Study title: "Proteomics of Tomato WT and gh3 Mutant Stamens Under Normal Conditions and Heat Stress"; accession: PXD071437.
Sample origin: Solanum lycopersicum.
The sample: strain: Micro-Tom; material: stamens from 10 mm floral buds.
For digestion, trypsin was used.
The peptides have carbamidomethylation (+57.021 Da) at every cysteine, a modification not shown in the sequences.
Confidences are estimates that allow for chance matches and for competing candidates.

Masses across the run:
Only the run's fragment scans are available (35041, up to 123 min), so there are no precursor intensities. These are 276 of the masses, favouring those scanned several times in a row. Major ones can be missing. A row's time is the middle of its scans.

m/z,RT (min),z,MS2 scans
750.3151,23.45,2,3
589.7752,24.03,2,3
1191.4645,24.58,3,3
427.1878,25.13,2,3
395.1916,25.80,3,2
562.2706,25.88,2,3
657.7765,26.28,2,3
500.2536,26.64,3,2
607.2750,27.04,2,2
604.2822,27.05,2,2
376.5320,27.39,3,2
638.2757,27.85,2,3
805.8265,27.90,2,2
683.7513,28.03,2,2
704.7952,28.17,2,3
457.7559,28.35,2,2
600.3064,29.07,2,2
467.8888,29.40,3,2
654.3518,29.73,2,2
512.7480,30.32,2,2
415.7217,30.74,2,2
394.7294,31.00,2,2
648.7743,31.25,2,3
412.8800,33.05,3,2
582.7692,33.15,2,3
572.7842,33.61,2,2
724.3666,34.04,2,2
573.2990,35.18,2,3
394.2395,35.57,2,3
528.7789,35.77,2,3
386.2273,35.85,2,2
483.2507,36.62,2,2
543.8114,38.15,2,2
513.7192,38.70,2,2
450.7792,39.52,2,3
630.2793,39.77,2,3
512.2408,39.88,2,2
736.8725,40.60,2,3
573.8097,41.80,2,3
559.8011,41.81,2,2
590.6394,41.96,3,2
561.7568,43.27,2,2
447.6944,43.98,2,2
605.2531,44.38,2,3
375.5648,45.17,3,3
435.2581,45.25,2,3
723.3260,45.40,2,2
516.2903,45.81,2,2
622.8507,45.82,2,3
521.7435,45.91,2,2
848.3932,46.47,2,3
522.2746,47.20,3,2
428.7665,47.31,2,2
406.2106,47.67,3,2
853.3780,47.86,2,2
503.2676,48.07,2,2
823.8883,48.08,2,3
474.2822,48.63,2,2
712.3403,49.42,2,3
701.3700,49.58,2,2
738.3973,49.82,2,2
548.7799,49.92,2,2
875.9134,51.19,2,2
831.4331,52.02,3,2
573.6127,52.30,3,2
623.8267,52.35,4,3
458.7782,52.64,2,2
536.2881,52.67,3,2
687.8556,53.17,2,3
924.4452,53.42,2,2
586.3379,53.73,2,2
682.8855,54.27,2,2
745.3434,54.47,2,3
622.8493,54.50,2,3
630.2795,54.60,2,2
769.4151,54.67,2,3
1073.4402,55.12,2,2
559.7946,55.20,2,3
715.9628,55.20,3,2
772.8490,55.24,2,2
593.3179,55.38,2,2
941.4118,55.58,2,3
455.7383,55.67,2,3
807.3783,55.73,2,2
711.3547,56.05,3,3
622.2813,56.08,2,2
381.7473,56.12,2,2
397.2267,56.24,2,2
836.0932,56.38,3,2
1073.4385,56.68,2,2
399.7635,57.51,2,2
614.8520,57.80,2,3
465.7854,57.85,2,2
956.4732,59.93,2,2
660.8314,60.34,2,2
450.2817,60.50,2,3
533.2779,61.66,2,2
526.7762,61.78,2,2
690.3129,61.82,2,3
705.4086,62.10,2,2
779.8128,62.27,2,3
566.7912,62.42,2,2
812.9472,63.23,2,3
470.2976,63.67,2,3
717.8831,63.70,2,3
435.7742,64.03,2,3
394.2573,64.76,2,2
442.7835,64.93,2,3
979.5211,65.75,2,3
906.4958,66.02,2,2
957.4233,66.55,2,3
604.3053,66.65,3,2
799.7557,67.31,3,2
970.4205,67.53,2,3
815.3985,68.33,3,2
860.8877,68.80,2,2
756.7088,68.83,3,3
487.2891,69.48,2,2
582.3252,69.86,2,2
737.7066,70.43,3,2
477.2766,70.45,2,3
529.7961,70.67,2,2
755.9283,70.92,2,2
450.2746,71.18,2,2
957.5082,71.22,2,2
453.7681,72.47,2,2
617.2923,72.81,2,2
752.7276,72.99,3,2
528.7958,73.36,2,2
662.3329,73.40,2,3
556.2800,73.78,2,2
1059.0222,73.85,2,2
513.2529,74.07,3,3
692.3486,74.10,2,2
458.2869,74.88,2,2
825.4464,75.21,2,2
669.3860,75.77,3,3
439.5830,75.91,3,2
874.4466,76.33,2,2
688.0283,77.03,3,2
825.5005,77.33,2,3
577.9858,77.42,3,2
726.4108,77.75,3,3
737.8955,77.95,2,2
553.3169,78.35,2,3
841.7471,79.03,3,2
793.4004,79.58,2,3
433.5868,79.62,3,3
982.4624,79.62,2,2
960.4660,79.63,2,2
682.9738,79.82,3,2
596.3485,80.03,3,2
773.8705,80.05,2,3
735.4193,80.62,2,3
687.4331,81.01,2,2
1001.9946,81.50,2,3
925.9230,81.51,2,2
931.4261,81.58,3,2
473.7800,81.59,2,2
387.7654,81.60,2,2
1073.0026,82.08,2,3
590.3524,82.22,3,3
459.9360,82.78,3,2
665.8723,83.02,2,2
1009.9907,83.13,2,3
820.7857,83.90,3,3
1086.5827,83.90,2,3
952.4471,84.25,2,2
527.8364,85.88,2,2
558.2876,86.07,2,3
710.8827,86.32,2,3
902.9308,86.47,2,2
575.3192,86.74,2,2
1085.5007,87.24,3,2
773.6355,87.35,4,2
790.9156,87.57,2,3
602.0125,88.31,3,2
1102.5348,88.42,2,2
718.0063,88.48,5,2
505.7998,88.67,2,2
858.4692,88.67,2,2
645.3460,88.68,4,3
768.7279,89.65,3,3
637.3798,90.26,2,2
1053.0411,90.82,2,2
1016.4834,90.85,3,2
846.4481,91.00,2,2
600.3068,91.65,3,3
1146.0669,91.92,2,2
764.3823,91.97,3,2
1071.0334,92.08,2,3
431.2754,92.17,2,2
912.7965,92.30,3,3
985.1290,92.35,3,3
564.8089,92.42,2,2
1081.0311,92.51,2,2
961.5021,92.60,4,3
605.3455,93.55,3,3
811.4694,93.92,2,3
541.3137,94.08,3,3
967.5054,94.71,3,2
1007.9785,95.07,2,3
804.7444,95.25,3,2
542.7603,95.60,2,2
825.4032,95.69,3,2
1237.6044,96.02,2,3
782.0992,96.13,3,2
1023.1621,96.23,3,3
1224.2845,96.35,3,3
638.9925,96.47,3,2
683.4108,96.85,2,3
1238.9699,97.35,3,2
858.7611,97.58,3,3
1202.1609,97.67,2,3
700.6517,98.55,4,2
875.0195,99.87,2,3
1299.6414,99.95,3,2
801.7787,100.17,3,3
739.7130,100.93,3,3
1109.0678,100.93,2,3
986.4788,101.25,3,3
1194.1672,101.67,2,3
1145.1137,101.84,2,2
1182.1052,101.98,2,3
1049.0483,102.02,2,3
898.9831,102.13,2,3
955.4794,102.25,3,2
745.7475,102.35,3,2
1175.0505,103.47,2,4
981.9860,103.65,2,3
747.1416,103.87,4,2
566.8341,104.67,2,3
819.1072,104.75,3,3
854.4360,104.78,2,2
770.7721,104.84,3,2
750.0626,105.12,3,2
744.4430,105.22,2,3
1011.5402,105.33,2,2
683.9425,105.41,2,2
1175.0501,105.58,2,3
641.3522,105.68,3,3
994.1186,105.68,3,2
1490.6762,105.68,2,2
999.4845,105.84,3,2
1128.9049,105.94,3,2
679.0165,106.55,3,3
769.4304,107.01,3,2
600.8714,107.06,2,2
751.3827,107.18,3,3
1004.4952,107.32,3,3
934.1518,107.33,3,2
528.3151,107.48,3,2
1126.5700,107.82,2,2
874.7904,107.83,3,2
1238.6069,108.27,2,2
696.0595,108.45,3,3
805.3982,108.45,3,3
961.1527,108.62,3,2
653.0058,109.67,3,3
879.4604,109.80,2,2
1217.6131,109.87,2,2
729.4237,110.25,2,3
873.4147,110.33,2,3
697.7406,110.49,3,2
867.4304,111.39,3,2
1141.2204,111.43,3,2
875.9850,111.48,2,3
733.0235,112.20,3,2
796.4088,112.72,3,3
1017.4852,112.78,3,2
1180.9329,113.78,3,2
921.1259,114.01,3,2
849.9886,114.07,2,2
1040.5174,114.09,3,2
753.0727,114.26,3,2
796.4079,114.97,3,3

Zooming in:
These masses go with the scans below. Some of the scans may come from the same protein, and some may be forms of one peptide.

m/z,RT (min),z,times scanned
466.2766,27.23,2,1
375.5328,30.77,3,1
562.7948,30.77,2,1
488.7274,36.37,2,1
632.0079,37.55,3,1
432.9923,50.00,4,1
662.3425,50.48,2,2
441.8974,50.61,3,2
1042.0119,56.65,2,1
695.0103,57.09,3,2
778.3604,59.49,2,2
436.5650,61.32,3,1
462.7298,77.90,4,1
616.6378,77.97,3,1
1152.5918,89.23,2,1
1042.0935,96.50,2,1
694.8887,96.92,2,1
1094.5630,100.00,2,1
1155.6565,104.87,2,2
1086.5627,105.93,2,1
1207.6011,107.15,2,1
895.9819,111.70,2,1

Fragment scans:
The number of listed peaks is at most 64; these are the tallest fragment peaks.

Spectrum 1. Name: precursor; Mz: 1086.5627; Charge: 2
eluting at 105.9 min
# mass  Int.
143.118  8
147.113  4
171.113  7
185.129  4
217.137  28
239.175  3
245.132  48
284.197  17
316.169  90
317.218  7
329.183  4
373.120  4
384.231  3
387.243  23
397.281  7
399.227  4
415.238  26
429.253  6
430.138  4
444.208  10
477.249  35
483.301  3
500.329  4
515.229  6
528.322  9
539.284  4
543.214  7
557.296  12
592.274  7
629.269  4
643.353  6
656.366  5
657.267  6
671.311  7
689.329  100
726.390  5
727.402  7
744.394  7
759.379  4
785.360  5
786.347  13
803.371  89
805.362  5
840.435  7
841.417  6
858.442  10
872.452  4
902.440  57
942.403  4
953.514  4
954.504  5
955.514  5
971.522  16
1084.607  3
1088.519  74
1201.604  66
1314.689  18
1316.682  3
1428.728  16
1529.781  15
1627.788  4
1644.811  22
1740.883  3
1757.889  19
ID: MLAVLDTNILWVNPDCGLK, 99%
From: 5-methyltetrahydropteroyltriglutamate--homocysteine S-methyltransferase (ER69, A0A3Q7ILD3)
Peaks accounted for:
* 143.118 = int. AV-CO
* 147.113 = y1
* 171.113 = int. AV
* 185.129 = int. LA
* 217.137 = a2
* 245.132 = b2
* 284.197 = int. LAV
* 316.169 = b3
* 317.218 = y3
* 329.183 = int. TNI
* 373.120 = int. PDC
* 387.243 = a4
* 397.281 = int. LAVL
* 399.227 = int. AVLD
* 415.238 = b4
* 430.138 = int. PDCG
* 444.208 = int. LDTN
* 477.249 = y4
* 500.329 = a5
* 528.322 = b5
* 592.274 = y5
* 643.353 = b6
* 689.329 = y6
* 726.390 = b7-H2O
* 744.394 = b7
* 785.360 = y7-H2O
* 786.347 = y7-NH3
* 803.371 = y7
* 840.435 = b8-H2O
* 841.417 = b8-NH3
* 858.442 = b8
* 902.440 = y8
* 953.514 = b9-H2O
* 954.504 = b9-NH3
* 955.514 = b9-NH3 isotope
* 971.522 = b9
* 1084.607 = b10
* 1088.519 = y9
* 1201.604 = y10
* 1314.689 = y11
* 1428.728 = y12
* 1529.781 = y13
* 1627.788 = y14-NH3
* 1644.811 = y14
* 1757.889 = y15

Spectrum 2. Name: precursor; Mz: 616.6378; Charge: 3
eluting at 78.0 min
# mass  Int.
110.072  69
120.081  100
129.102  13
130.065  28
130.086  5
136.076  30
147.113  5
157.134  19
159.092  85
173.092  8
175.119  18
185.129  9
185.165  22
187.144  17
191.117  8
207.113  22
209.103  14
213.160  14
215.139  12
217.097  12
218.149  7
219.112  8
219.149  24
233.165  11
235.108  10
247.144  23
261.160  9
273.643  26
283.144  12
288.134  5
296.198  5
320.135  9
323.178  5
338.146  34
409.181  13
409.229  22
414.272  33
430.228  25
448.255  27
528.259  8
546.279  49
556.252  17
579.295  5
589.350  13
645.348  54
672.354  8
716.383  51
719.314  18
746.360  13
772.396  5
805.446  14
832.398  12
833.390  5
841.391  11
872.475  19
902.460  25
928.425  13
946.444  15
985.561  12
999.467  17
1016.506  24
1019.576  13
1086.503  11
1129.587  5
ID: AEHAFYLNWAVHSFR, 99%
From: 5-methyltetrahydropteroyltriglutamate--homocysteine S-methyltransferase (ER69, A0A3Q7ILD3)
Peaks accounted for:
* 110.072 = imm. H
* 120.081 = imm. F
* 136.076 = imm. Y
* 159.092 = imm. W
* 173.092 = a2
* 175.119 = y1
* 191.117 = int. AF-CO
* 207.113 = int. SF-CO
* 209.103 = int. HA
* 217.097 = int. SF-H2O
* 219.112 = int. AF
* 235.108 = int. SF
* 273.643 = y4(2+)
* 320.135 = b3-H2O
* 323.178 = y5(2+)
* 338.146 = b3
* 409.181 = b4
* 528.259 = a5
* 546.279 = y4
* 556.252 = b5
* 645.348 = y5
* 716.383 = y6
* 719.314 = b6
* 832.398 = b7
* 902.460 = y7
* 928.425 = b8-H2O
* 946.444 = b8
* 1016.506 = y8
* 1129.587 = y9
Likely interfering peptide: VFITVELPDAK [z=2] - y1 147.113, y2 218.149, b2 247.144, y4 430.228, y6 672.354, y8 872.475, y9 985.561

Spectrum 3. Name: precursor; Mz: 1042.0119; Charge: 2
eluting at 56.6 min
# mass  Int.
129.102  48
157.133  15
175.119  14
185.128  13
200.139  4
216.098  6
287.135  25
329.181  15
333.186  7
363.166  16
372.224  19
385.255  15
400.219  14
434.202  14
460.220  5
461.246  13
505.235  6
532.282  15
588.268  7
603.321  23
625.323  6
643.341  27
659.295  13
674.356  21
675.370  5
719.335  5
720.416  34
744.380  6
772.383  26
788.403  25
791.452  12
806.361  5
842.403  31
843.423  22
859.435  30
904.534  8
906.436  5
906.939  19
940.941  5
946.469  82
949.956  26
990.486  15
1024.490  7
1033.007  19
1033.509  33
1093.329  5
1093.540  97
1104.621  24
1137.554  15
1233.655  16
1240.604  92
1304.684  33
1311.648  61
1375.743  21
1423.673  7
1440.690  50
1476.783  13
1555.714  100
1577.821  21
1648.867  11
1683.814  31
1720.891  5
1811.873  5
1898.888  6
ID: ALSGAKDEAFFSANAAAQASR, 99%
From: 5-methyltetrahydropteroyltriglutamate--homocysteine S-methyltransferase (ER69, A0A3Q7ILD3)
Peaks accounted for:
* 157.133 = a2
* 175.119 = y1
* 185.128 = b2
* 200.139 = int. AK
* 216.098 = int. SGA
* 287.135 = int. QAS
* 329.181 = b4
* 333.186 = y3
* 372.224 = a5
* 400.219 = b5
* 461.246 = y4
* 532.282 = y5
* 603.321 = y6
* 625.323 = b7-H2O
* 643.341 = b7
* 674.356 = y7
* 772.383 = b8
* 788.403 = y8
* 842.403 = y16(2+)
* 843.423 = b9
* 859.435 = y9
* 906.436 = y18(2+)
* 940.941 = y19-H2O(2+)
* 946.469 = y10
* 949.956 = y19(2+)
* 990.486 = b10
* 1033.007 = precursor-H2O(2+)
* 1033.509 = precursor-NH3(2+)
* 1093.540 = y11
* 1137.554 = b11
* 1240.604 = y12
* 1311.648 = y13
* 1423.673 = y14-NH3
* 1440.690 = y14
* 1555.714 = y15
* 1683.814 = y16
* 1811.873 = y18
* 1898.888 = y19

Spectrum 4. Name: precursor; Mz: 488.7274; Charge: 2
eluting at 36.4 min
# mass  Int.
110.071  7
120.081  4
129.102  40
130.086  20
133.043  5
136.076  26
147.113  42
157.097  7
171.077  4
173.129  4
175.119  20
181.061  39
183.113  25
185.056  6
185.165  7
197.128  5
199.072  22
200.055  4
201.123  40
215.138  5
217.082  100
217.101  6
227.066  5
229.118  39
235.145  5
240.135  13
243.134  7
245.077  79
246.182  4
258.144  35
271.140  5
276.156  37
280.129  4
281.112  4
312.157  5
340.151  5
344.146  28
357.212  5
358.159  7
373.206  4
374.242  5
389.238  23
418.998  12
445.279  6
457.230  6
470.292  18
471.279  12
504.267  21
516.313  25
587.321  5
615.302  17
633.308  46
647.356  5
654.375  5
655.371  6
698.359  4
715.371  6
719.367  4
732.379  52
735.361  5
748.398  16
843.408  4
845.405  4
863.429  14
ID: DEVEDLEK, 99%
From: 5-methyltetrahydropteroyltriglutamate--homocysteine S-methyltransferase (ER69, A0A3Q7ILD3)
Peaks accounted for:
* 129.102 = y1-H2O
* 130.086 = y1-NH3
* 147.113 = y1
* 215.138 = int. LE-CO
* 217.082 = a2
* 227.066 = b2-H2O
* 243.134 = int. LE
* 245.077 = b2
* 258.144 = y2-H2O
* 276.156 = y2
* 340.151 = int. EVE-H2O
* 344.146 = b3
* 358.159 = int. EVE
* 389.238 = y3
* 457.230 = int. VEDL
* 504.267 = y4
* 615.302 = y5-H2O
* 633.308 = y5
* 732.379 = y6
* 843.408 = y7-H2O
Likely interfering peptide: LDTMAAQVK [z=2] - b2 229.118, y2 246.182, y3 374.242, y4 445.279, y5 516.313, y6 647.356, y7 748.398, y8 863.429

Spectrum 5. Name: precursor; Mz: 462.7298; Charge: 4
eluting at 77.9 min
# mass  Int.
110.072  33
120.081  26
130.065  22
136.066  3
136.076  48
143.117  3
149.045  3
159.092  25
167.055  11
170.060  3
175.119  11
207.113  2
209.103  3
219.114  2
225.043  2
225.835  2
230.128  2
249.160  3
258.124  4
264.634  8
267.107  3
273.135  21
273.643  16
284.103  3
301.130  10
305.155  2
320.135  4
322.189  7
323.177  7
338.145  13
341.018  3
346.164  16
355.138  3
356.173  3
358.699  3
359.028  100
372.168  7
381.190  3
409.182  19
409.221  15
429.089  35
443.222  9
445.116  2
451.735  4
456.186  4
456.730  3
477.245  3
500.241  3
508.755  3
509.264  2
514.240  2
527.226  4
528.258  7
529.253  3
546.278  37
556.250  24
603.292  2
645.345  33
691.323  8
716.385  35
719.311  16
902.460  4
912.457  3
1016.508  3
The same neutral mass as scan 2, at another charge and at about the same time. Recurring here: scan 2's y1, y4, y4(2+), y5, y5(2+), y6, y7 and y8.
ID: AEHAFYLNWAVHSFR, 99%
From: 5-methyltetrahydropteroyltriglutamate--homocysteine S-methyltransferase (ER69, A0A3Q7ILD3)
Peaks accounted for:
* 110.072 = imm. H
* 120.081 = imm. F
* 136.076 = imm. Y
* 159.092 = imm. W
* 175.119 = y1
* 209.103 = int. HA
* 219.114 = int. AF
* 230.128 = int. WA-CO
* 258.124 = int. WA
* 264.634 = y4-H2O(2+)
* 267.107 = int. EH
* 273.135 = int. NW-CO
* 273.643 = y4(2+)
* 301.130 = int. NW
* 320.135 = b3-H2O
* 322.189 = y2
* 323.177 = y5(2+)
* 338.145 = b3
* 356.173 = int. HAF
* 358.699 = y6(2+)
* 372.168 = int. NWA
* 381.190 = a4
* 409.182 = b4
* 409.221 = y3
* 443.222 = y7-NH3(2+)
* 451.735 = y7(2+)
* 500.241 = y8-NH3(2+)
* 508.755 = y8(2+)
* 528.258 = a5
* 529.253 = y4-NH3
* 546.278 = y4
* 556.250 = b5
* 645.345 = y5
* 691.323 = a6
* 716.385 = y6
* 719.311 = b6
* 902.460 = y7
* 1016.508 = y8

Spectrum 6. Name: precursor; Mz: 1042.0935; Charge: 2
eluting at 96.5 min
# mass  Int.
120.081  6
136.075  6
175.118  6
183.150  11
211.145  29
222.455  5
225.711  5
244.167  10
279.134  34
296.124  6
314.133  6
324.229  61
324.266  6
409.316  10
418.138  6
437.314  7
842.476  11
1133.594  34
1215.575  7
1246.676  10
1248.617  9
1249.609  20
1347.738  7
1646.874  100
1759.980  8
ID: LPILPTTTIGSFPQTVELR, 90%
From: 5-methyltetrahydropteroyltriglutamate--homocysteine S-methyltransferase (ER69, A0A3Q7ILD3)
Peaks accounted for:
* 120.081 = imm. F
* 175.118 = y1
* 183.150 = a2
* 211.145 = b2
* 324.229 = b3
* 409.316 = a4
* 437.314 = b4
* 842.476 = y7
* 1133.594 = y10
* 1246.676 = y11
* 1347.738 = y12
* 1646.874 = y15
* 1759.980 = y16

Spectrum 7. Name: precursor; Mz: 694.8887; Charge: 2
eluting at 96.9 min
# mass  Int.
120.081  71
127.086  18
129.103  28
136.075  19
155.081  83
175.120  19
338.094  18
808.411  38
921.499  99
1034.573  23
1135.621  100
ID: GPVTILNWSFVR, 99%
From: 5-methyltetrahydropteroyltriglutamate--homocysteine S-methyltransferase (ER69, A0A3Q7ILD3)
Peaks accounted for:
* 120.081 = imm. F
* 127.086 = a2
* 155.081 = b2
* 175.120 = y1
* 808.411 = y6
* 921.499 = y7
* 1034.573 = y8
* 1135.621 = y9

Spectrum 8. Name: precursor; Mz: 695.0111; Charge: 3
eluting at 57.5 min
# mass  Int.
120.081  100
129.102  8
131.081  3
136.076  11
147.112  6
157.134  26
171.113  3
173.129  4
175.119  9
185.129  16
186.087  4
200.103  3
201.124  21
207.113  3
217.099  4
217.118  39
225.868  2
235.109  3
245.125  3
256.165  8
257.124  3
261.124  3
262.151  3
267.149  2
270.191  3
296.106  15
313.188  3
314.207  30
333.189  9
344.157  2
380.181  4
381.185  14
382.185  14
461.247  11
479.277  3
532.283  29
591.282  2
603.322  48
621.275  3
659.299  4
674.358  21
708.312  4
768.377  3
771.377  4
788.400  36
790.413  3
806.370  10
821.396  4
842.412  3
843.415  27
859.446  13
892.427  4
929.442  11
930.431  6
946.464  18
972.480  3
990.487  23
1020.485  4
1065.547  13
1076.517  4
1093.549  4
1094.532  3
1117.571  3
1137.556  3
Same neutral mass as scan 3, at another charge. Shared peaks include scan 3's y5, y6, y7, y8, y9, y10, y11 and y16(2+).
ID: ALSGAKDEAFFSANAAAQASR, 99%
From: 5-methyltetrahydropteroyltriglutamate--homocysteine S-methyltransferase (ER69, A0A3Q7ILD3)
Peaks accounted for:
* 120.081 = imm. F
* 157.134 = a2
* 173.129 = int. LS-CO
* 175.119 = y1
* 185.129 = b2
* 186.087 = int. AN
* 200.103 = int. AQ
* 201.124 = int. LS
* 207.113 = int. FS-CO
* 217.099 = int. FS-H2O
* 235.109 = int. FS
* 245.125 = y2-NH3
* 257.124 = int. ANA
* 262.151 = y2
* 333.189 = y3
* 344.157 = int. SANA
* 461.247 = y4
* 532.283 = y5
* 603.322 = y6
* 674.358 = y7
* 771.377 = y8-NH3
* 788.400 = y8
* 842.412 = y16(2+)
* 843.415 = b9
* 859.446 = y9
* 929.442 = y10-NH3
* 946.464 = y10
* 972.480 = b10-H2O
* 990.487 = b10
* 1076.517 = y11-NH3
* 1093.549 = y11
* 1137.556 = b11

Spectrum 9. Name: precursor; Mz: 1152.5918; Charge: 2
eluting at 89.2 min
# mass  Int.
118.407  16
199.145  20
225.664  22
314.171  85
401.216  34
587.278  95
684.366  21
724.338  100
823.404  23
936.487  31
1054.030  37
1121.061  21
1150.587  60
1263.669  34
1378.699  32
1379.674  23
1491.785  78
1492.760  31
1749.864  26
ID: VVDLQEELDIDVLVHGEPER, 99%
From: 5-methyltetrahydropteroyltriglutamate--homocysteine S-methyltransferase (ER69, A0A3Q7ILD3)
Peaks accounted for:
* 199.145 = b2
* 314.171 = b3
* 401.216 = y3
* 587.278 = y5
* 724.338 = y6
* 823.404 = y7
* 936.487 = y8
* 1150.587 = y10
* 1263.669 = y11
* 1378.699 = y12
* 1491.785 = y13
* 1749.864 = y15

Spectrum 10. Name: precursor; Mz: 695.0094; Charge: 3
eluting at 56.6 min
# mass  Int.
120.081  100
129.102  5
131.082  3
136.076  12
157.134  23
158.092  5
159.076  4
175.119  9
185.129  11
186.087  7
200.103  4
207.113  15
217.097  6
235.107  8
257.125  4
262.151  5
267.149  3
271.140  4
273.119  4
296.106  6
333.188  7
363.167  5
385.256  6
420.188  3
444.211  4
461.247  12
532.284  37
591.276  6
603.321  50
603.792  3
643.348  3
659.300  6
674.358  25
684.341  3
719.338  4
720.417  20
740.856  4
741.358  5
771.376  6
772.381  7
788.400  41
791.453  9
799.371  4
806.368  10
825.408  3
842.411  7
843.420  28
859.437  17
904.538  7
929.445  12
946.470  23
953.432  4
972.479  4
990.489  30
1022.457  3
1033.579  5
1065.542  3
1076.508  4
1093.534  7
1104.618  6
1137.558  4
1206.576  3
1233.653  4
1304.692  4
Same neutral mass as scan 3, in a different charge state and at about the same time. Recurring here: scan 3's y5, y6, y7, y8, y9, y10, y11 and y16(2+).
ID: ALSGAKDEAFFSANAAAQASR, 99%
From: 5-methyltetrahydropteroyltriglutamate--homocysteine S-methyltransferase (ER69, A0A3Q7ILD3)
Peaks accounted for:
* 120.081 = imm. F
* 131.082 = int. SA-CO
* 157.134 = a2
* 158.092 = y1-NH3
* 159.076 = int. SA
* 175.119 = y1
* 185.129 = b2
* 186.087 = int. AN
* 200.103 = int. AQ
* 207.113 = int. FS-CO
* 217.097 = int. FS-H2O
* 235.107 = int. FS
* 257.125 = int. ANA
* 262.151 = y2
* 271.140 = int. AAQ
* 273.119 = int. SAN
* 333.188 = y3
* 420.188 = int. FSAN
* 444.211 = int. AKDE
* 461.247 = y4
* 532.284 = y5
* 603.321 = y6
* 603.792 = b12-H2O(2+)
* 674.358 = y7
* 740.856 = b15(2+)
* 741.358 = b15(2+) isotope
* 771.376 = y8-NH3
* 772.381 = b8
* 788.400 = y8
* 825.408 = b9-H2O
* 842.411 = y16(2+)
* 843.420 = b9
* 859.437 = y9
* 929.445 = y10-NH3
* 946.470 = y10
* 972.479 = b10-H2O
* 990.489 = b10
* 1076.508 = y11-NH3
* 1093.534 = y11
* 1137.558 = b11
* 1206.576 = b12-H2O

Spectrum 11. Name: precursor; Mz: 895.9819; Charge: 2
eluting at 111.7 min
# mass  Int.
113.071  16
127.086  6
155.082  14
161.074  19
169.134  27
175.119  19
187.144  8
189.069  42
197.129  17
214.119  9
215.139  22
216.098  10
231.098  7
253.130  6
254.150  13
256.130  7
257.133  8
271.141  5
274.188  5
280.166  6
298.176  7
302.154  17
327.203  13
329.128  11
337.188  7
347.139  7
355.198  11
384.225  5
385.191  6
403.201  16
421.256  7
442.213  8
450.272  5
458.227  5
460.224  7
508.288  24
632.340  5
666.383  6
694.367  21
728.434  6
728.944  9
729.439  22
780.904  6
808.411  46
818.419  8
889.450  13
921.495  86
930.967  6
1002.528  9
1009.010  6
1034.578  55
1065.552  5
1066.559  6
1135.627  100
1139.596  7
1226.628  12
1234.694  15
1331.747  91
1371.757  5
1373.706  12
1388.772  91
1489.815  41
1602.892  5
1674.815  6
Against scan 7, the neutral mass is about 402.19 Da heavier. The peaks in common include scan 7's y1, y6, y7, y8 and y9.
ID: GMLTGPVTILNWSFVR, 99%
From: 5-methyltetrahydropteroyltriglutamate--homocysteine S-methyltransferase (ER69, A0A3Q7ILD3)
Peaks accounted for:
* 127.086 = int. GP-CO
* 155.082 = int. GP
* 161.074 = a2
* 169.134 = int. PV-CO
* 175.119 = y1
* 187.144 = int. LT-CO
* 189.069 = b2
* 197.129 = int. PV
* 215.139 = int. LT
* 254.150 = int. GPV
* 256.130 = int. TGP
* 274.188 = y2
* 280.166 = int. PVT-H2O
* 298.176 = int. PVT
* 302.154 = b3
* 355.198 = int. TGPV
* 385.191 = b4-H2O
* 403.201 = b4
* 421.256 = y3
* 442.213 = b5-H2O
* 460.224 = b5
* 508.288 = y4
* 666.383 = y11(2+)
* 694.367 = y5
* 808.411 = y6
* 921.495 = y7
* 1034.578 = y8
* 1135.627 = y9
* 1234.694 = y10
* 1331.747 = y11
* 1388.772 = y12
* 1489.815 = y13
* 1602.892 = y14

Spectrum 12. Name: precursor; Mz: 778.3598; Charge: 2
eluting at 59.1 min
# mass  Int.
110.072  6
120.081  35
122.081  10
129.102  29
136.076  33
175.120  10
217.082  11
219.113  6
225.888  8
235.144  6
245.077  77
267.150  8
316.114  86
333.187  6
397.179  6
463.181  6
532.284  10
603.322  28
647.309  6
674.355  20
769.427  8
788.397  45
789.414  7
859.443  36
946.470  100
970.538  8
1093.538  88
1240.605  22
Against scan 10, the neutral mass is about 527.30 Da lighter. The peaks in common include that scan's y3, y5, y6, y7, y8, y9, y10 and y11. Moved by the same mass: scan 10's b8 to 245.077 (b2 here), b9 to 316.114 (b3 here), b10 to 463.181 (b4 here).
ID: DEAFFSANAAAQASR, 99%
From: 5-methyltetrahydropteroyltriglutamate--homocysteine S-methyltransferase (ER69, A0A3Q7ILD3)
Peaks accounted for:
* 120.081 = imm. F
* 175.120 = y1
* 217.082 = a2
* 219.113 = int. AF
* 245.077 = b2
* 316.114 = b3
* 333.187 = y3
* 463.181 = b4
* 532.284 = y5
* 603.322 = y6
* 674.355 = y7
* 788.397 = y8
* 859.443 = y9
* 946.470 = y10
* 1093.538 = y11
* 1240.605 = y12

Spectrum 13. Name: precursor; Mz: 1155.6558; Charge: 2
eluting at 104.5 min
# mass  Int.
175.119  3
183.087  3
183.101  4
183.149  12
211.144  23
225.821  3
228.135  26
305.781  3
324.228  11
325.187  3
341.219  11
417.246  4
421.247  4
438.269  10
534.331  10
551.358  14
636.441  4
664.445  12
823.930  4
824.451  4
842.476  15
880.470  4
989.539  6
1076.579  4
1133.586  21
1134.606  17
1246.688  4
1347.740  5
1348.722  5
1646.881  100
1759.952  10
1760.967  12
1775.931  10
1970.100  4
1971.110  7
Compared with scan 6, the neutral mass is about 227.12 Da heavier. The peaks in common include that scan's y1, y7, y10, y11, y12, y15 and y16. Moved by the same mass: that scan's b2 to 438.269 (b4 here), b3 to 551.358 (b5 here), b4 to 664.445 (b6 here).
ID: LNLPILPTTTIGSFPQTVELR, 99%
From: 5-methyltetrahydropteroyltriglutamate--homocysteine S-methyltransferase (ER69, A0A3Q7ILD3)
Peaks accounted for:
* 175.119 = y1
* 183.149 = int. LP-CO
* 211.144 = int. LP
* 228.135 = b2
* 324.228 = int. LPI
* 325.187 = int. NLP
* 341.219 = b3
* 417.246 = y3
* 421.247 = b4-NH3
* 438.269 = b4
* 534.331 = b5-NH3
* 551.358 = b5
* 664.445 = b6
* 823.930 = y15(2+)
* 824.451 = y7-H2O
* 842.476 = y7
* 880.470 = y16(2+)
* 989.539 = y8
* 1076.579 = y9
* 1133.586 = y10
* 1246.688 = y11
* 1347.740 = y12
* 1646.881 = y15
* 1759.952 = y16
* 1760.967 = y16 isotope
* 1970.100 = y18
* 1971.110 = y18 isotope

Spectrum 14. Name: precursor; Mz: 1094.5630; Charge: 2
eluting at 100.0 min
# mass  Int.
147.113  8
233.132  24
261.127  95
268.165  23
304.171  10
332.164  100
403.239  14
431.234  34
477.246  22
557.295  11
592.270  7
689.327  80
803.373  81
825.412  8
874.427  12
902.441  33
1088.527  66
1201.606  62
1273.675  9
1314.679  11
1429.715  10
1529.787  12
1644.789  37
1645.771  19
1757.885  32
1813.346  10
Against scan 1, this peptide measures about 16.00 Da heavier. Shared peaks include that scan's y7, y8, y9, y10, y11, y13, y14 and y15. Shifted by that mass: that scan's b2 to 261.127, b3 to 332.164, b4 to 431.234, b8 to 874.427.
ID: M[Oxidation]LAVLDTNILWVNPDCGLK, 99%
From: 5-methyltetrahydropteroyltriglutamate--homocysteine S-methyltransferase (ER69, A0A3Q7ILD3)
Peaks accounted for:
* 147.113 = y1
* 233.132 = a2
* 261.127 = b2
* 268.165 = b3-CH4SO
* 304.171 = a3
* 332.164 = b3
* 403.239 = a4
* 431.234 = b4
* 477.246 = y4
* 592.270 = y5
* 689.327 = y6
* 803.373 = y7
* 874.427 = b8
* 902.441 = y8
* 1088.527 = y9
* 1201.606 = y10
* 1314.679 = y11
* 1529.787 = y13
* 1644.789 = y14
* 1757.885 = y15

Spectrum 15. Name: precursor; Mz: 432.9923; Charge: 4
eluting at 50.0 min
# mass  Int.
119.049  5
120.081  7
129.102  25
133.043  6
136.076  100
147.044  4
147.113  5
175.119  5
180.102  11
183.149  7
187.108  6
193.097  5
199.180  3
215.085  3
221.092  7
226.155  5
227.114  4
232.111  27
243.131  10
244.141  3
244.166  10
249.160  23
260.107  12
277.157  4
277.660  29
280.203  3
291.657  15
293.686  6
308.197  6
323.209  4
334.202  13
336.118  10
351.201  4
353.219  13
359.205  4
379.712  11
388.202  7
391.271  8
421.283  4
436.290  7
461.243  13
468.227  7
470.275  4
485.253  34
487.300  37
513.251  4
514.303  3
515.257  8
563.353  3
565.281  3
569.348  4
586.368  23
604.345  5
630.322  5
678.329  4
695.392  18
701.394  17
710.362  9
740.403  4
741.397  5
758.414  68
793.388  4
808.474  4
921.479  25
ID: CVKPPIIYGDVSRPK, 99%
From: 5-methyltetrahydropteroyltriglutamate--homocysteine S-methyltransferase (ER69, A0A3Q7ILD3)
Peaks accounted for:
* 129.102 = y1-H2O
* 133.043 = a1
* 136.076 = imm. Y
* 147.113 = y1
* 187.108 = int. VS
* 193.097 = int. YG-CO
* 221.092 = int. YG
* 226.155 = y2-H2O
* 232.111 = a2
* 243.131 = b4(2+)
* 244.141 = int. SR
* 244.166 = y2
* 249.160 = int. IY-CO
* 260.107 = b2
* 277.157 = int. IY
* 291.657 = b5(2+)
* 293.686 = y5(2+)
* 308.197 = int. PPI
* 323.209 = int. KPP
* 336.118 = int. YGD
* 351.201 = y6(2+)
* 379.712 = y7(2+)
* 388.202 = b3
* 421.283 = int. PPII
* 436.290 = int. KPPI
* 461.243 = y8(2+)
* 468.227 = b4-NH3
* 470.275 = y4-NH3
* 485.253 = b4
* 487.300 = y4
* 565.281 = b5-NH3
* 569.348 = y5-NH3
* 586.368 = y5
* 695.392 = b6
* 701.394 = y6
* 740.403 = y7-H2O
* 741.397 = y7-NH3
* 758.414 = y7
* 808.474 = b7
* 921.479 = y8

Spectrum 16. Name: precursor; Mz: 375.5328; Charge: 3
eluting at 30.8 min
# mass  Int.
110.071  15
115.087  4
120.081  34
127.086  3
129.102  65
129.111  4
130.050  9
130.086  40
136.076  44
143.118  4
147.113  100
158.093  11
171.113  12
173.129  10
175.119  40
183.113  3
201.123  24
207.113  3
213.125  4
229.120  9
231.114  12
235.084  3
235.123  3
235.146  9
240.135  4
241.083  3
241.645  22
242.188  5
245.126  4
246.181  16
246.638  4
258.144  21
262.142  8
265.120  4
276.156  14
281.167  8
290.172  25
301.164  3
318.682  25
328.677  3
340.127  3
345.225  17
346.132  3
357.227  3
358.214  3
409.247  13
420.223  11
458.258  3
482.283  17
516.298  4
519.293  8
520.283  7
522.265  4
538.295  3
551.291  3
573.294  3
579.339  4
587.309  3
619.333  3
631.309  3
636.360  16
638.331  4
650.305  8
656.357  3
ID: KISEEEYVK, 99%
From: 5-methyltetrahydropteroyltriglutamate--homocysteine S-methyltransferase (ER69, A0A3Q7ILD3)
Peaks accounted for:
* 129.102 = y1-H2O
* 130.086 = y1-NH3
* 136.076 = imm. Y
* 147.113 = y1
* 242.188 = b2
* 246.181 = y2
* 409.247 = y3
* 458.258 = b4
* 520.283 = y4-H2O
* 538.295 = y4
* 587.309 = b5
* 650.305 = y5-NH3

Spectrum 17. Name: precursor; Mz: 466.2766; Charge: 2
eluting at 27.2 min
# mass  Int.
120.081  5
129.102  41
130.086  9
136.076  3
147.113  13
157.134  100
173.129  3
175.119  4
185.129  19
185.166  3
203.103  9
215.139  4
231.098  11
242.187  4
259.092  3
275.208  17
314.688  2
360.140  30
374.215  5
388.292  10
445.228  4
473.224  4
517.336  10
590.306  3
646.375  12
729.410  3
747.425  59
ID: AITEEIKK, 99%
From: 5-methyltetrahydropteroyltriglutamate--homocysteine S-methyltransferase (ER69, A0A3Q7ILD3)
Peaks accounted for:
* 129.102 = y1-H2O
* 130.086 = y1-NH3
* 147.113 = y1
* 157.134 = a2
* 185.129 = b2
* 203.103 = int. TE-CO
* 215.139 = int. IT
* 231.098 = int. TE
* 242.187 = int. IK
* 259.092 = int. EE
* 275.208 = y2
* 314.688 = y5-H2O(2+)
* 360.140 = int. TEE
* 374.215 = y6(2+)
* 388.292 = y3
* 473.224 = int. ITEE
* 517.336 = y4
* 646.375 = y5
* 729.410 = y6-H2O
* 747.425 = y6

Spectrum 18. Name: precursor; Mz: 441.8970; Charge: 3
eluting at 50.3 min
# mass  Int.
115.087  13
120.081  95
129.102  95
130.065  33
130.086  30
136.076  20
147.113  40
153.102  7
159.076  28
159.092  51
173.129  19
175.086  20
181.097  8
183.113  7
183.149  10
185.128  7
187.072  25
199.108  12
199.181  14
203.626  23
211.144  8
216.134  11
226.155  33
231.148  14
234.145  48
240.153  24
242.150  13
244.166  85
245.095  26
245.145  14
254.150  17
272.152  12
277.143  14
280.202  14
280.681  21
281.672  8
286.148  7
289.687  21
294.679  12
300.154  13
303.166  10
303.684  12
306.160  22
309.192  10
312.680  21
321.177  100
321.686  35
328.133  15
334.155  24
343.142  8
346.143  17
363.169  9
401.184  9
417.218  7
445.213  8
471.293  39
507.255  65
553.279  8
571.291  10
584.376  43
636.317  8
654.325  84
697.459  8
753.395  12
ID: PKPM[Oxidation]TVFWSSK, 98%
From: 5-methyltetrahydropteroyltriglutamate--homocysteine S-methyltransferase (ER69, A0A3Q7ILD3)
Peaks accounted for:
* 120.081 = imm. F
* 129.102 = y1-H2O
* 130.086 = y1-NH3
* 147.113 = y1
* 153.102 = b3-H2O(2+)
* 159.092 = imm. W
* 216.134 = y2-H2O
* 226.155 = b2
* 234.145 = y2
* 245.095 = int. PM[Oxidation]
* 277.143 = b5-H2O(2+)
* 286.148 = b5(2+)
* 303.166 = y3-H2O
* 306.160 = int. FW-CO
* 321.177 = y3
* 328.133 = int. PM[Oxidation]T-H2O
* 334.155 = int. FW
* 346.143 = int. PM[Oxidation]T
* 445.213 = int. PM[Oxidation]TV
* 507.255 = y4
* 553.279 = b5-H2O
* 571.291 = b5
* 636.317 = y5-H2O
* 654.325 = y5
* 753.395 = y6

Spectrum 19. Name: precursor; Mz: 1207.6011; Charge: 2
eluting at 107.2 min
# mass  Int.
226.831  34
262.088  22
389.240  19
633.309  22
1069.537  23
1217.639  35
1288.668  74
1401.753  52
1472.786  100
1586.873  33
ID: FETCYQIALAIKDEVEDLEK, 90%
From: 5-methyltetrahydropteroyltriglutamate--homocysteine S-methyltransferase (ER69, A0A3Q7ILD3)
Peaks accounted for:
* 262.088 = int. TC
* 389.240 = y3
* 633.309 = y5
* 1069.537 = y18(2+)
* 1217.639 = y10
* 1288.668 = y11
* 1401.753 = y12
* 1472.786 = y13

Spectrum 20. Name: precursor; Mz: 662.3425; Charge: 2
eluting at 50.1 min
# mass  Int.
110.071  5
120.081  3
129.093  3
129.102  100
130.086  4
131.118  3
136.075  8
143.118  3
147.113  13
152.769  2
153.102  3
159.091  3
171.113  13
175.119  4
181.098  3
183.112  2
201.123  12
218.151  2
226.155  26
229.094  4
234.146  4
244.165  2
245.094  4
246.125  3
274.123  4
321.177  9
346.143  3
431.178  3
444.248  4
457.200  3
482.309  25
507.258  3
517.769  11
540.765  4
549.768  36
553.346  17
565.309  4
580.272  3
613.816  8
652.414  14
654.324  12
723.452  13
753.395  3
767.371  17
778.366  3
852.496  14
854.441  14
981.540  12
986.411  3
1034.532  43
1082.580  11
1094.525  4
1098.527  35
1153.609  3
Same neutral mass as scan 18, in a different charge state and at about the same time. Recurring here: that scan's b2, y1, y2, y3, y4, y5 and y6.
ID: PKPM[Oxidation]TVFWSSK, 99%
From: 5-methyltetrahydropteroyltriglutamate--homocysteine S-methyltransferase (ER69, A0A3Q7ILD3)
Peaks accounted for:
* 120.081 = imm. F
* 129.102 = y1-H2O
* 130.086 = y1-NH3
* 147.113 = y1
* 159.091 = imm. W
* 226.155 = b2
* 234.146 = y2
* 321.177 = y3
* 346.143 = int. PM[Oxidation]T
* 507.258 = y4
* 517.769 = y9-CH4SO(2+)
* 540.765 = y9-H2O(2+)
* 549.768 = y9(2+)
* 613.816 = y10(2+)
* 654.324 = y5
* 753.395 = y6
* 854.441 = y7
* 1034.532 = y9-CH4SO
* 1098.527 = y9

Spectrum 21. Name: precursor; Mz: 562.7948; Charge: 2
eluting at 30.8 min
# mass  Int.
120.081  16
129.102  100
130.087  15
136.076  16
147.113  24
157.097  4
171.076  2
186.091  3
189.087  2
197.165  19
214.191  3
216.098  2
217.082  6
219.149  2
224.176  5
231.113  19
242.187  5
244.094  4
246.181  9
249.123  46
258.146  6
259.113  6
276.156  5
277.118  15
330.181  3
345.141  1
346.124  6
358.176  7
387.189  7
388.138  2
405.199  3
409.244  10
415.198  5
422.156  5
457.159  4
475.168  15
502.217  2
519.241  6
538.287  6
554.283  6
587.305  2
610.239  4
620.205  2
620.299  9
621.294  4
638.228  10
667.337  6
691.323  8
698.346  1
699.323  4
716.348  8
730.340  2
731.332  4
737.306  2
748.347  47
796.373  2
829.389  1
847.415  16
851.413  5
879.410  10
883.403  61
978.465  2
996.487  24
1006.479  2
The same neutral mass as scan 16, in a different charge state and at about the same time. Recurring here: scan 16's b2, b5, y1, y2, y3 and y4.
ID: KISEEEYVK, 99%
From: 5-methyltetrahydropteroyltriglutamate--homocysteine S-methyltransferase (ER69, A0A3Q7ILD3)
Peaks accounted for:
* 129.102 = y1-H2O
* 130.087 = y1-NH3
* 136.076 = imm. Y
* 147.113 = y1
* 214.191 = a2
* 224.176 = b2-H2O
* 242.187 = b2
* 246.181 = y2
* 346.124 = int. SEE
* 388.138 = int. EEE
* 409.244 = y3
* 422.156 = int. EEY
* 475.168 = int. SEEE
* 538.287 = y4
* 554.283 = precursor-NH3(2+)
* 587.305 = b5
* 699.323 = b6-NH3
* 716.348 = b6
* 796.373 = y6
* 851.413 = a7
* 879.410 = b7
* 883.403 = y7
* 996.487 = y8

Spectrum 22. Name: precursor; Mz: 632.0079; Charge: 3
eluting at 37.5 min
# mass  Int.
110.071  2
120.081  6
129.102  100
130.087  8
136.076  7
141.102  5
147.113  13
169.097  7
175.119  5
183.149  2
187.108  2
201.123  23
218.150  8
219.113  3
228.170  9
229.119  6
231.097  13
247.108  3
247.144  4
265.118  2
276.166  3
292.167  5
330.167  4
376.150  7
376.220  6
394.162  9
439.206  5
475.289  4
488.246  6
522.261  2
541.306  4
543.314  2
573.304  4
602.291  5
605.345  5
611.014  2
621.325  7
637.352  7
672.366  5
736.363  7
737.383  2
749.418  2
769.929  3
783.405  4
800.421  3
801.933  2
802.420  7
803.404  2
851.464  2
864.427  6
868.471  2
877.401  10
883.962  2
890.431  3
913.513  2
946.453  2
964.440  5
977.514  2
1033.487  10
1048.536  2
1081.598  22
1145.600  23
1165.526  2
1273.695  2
ID: KYTEVKPALQNM[Oxidation]VSAAK, 99%
From: 5-methyltetrahydropteroyltriglutamate--homocysteine S-methyltransferase (ER69, A0A3Q7ILD3)
Peaks accounted for:
* 129.102 = y1-H2O
* 130.087 = y1-NH3
* 136.076 = imm. Y
* 147.113 = y1
* 201.123 = y2-NH3
* 218.150 = y2
* 292.167 = b2
* 330.167 = int. TEV
* 376.150 = int. YTE-H2O
* 376.220 = y4
* 394.162 = int. YTE
* 475.289 = y5
* 522.261 = b4
* 541.306 = y11-CH4SO(2+)
* 573.304 = y11(2+)
* 621.325 = b5
* 637.352 = y12(2+)
* 672.366 = y7-CH4SO
* 736.363 = y7
* 749.418 = b6
* 769.929 = y15-CH4SO(2+)
* 801.933 = y15(2+)
* 864.427 = y8
* 913.513 = y9-CH4SO
* 977.514 = y9
* 1048.536 = y10
* 1081.598 = y11-CH4SO
* 1145.600 = y11
* 1273.695 = y12

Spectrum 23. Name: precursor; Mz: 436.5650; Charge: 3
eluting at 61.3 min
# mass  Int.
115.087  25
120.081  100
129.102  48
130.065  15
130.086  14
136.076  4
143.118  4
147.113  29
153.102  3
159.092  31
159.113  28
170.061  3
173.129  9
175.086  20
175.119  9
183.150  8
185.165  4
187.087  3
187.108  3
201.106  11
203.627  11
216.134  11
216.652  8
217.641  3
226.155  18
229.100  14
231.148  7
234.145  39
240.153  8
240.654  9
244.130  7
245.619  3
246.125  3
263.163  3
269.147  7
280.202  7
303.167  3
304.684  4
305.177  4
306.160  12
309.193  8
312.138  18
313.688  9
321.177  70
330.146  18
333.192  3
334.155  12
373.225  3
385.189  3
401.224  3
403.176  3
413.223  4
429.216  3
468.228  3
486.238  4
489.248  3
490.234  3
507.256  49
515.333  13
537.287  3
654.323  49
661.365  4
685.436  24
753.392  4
Relative to scan 18, the neutral mass is about 16.00 Da lighter. Recurring here: that scan's b2, y1, y2, y3, y4, y5 and y6.
ID: PKPMTVFWSSK, 99%
From: 5-methyltetrahydropteroyltriglutamate--homocysteine S-methyltransferase (ER69, A0A3Q7ILD3)
Peaks accounted for:
* 120.081 = imm. F
* 129.102 = y1-H2O
* 130.086 = y1-NH3
* 147.113 = y1
* 153.102 = b3-H2O(2+)
* 159.092 = imm. W
* 201.106 = int. PM-CO
* 216.134 = y2-H2O
* 226.155 = b2
* 229.100 = int. PM
* 234.145 = y2
* 245.619 = y4-NH3(2+)
* 269.147 = b5-H2O(2+)
* 303.167 = y3-H2O
* 306.160 = int. FW-CO
* 312.138 = int. PMT-H2O
* 321.177 = y3
* 330.146 = int. PMT
* 334.155 = int. FW
* 401.224 = b7(2+)
* 429.216 = int. PMTV
* 489.248 = y4-H2O
* 490.234 = y4-NH3
* 507.256 = y4
* 537.287 = b5-H2O
* 654.323 = y5
* 753.392 = y6

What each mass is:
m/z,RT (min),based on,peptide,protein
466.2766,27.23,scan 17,AITEEIKK,ER69
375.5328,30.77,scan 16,KISEEEYVK,ER69
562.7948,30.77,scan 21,KISEEEYVK,ER69
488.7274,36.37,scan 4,DEVEDLEK,ER69
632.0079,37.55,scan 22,KYTEVKPALQNM[Oxidation]VSAAK,ER69
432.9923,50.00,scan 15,CVKPPIIYGDVSRPK,ER69
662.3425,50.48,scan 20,PKPM[Oxidation]TVFWSSK,ER69
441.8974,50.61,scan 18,PKPM[Oxidation]TVFWSSK,ER69
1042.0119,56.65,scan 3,ALSGAKDEAFFSANAAAQASR,ER69
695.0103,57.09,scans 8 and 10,ALSGAKDEAFFSANAAAQASR,ER69
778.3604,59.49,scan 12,DEAFFSANAAAQASR,ER69
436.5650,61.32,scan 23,PKPMTVFWSSK,ER69
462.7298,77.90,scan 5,AEHAFYLNWAVHSFR,ER69
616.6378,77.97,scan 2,AEHAFYLNWAVHSFR,ER69
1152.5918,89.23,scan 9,VVDLQEELDIDVLVHGEPER,ER69
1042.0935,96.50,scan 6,LPILPTTTIGSFPQTVELR,ER69
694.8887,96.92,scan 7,GPVTILNWSFVR,ER69
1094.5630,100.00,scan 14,M[Oxidation]LAVLDTNILWVNPDCGLK,ER69
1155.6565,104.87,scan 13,LNLPILPTTTIGSFPQTVELR,ER69
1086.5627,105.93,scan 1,MLAVLDTNILWVNPDCGLK,ER69
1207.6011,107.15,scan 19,FETCYQIALAIKDEVEDLEK,ER69
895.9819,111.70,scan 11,GMLTGPVTILNWSFVR,ER69

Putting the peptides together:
- Scans 1, 2, 3, 4, 5, 6, 7, 8, 9, 10, 11, 12, 13, 14, 15, 16, 17, 18, 19, 20, 21, 22 and 23: 16 peptides of 5-methyltetrahydropteroyltriglutamate--homocysteine S-methyltransferase (ER69, A0A3Q7ILD3). These scans cover residues 367-387, 427-447, 457-493, 522-545, 556-571, 577-596, 618-632, 718-736 and 739-755 of its 765 residues.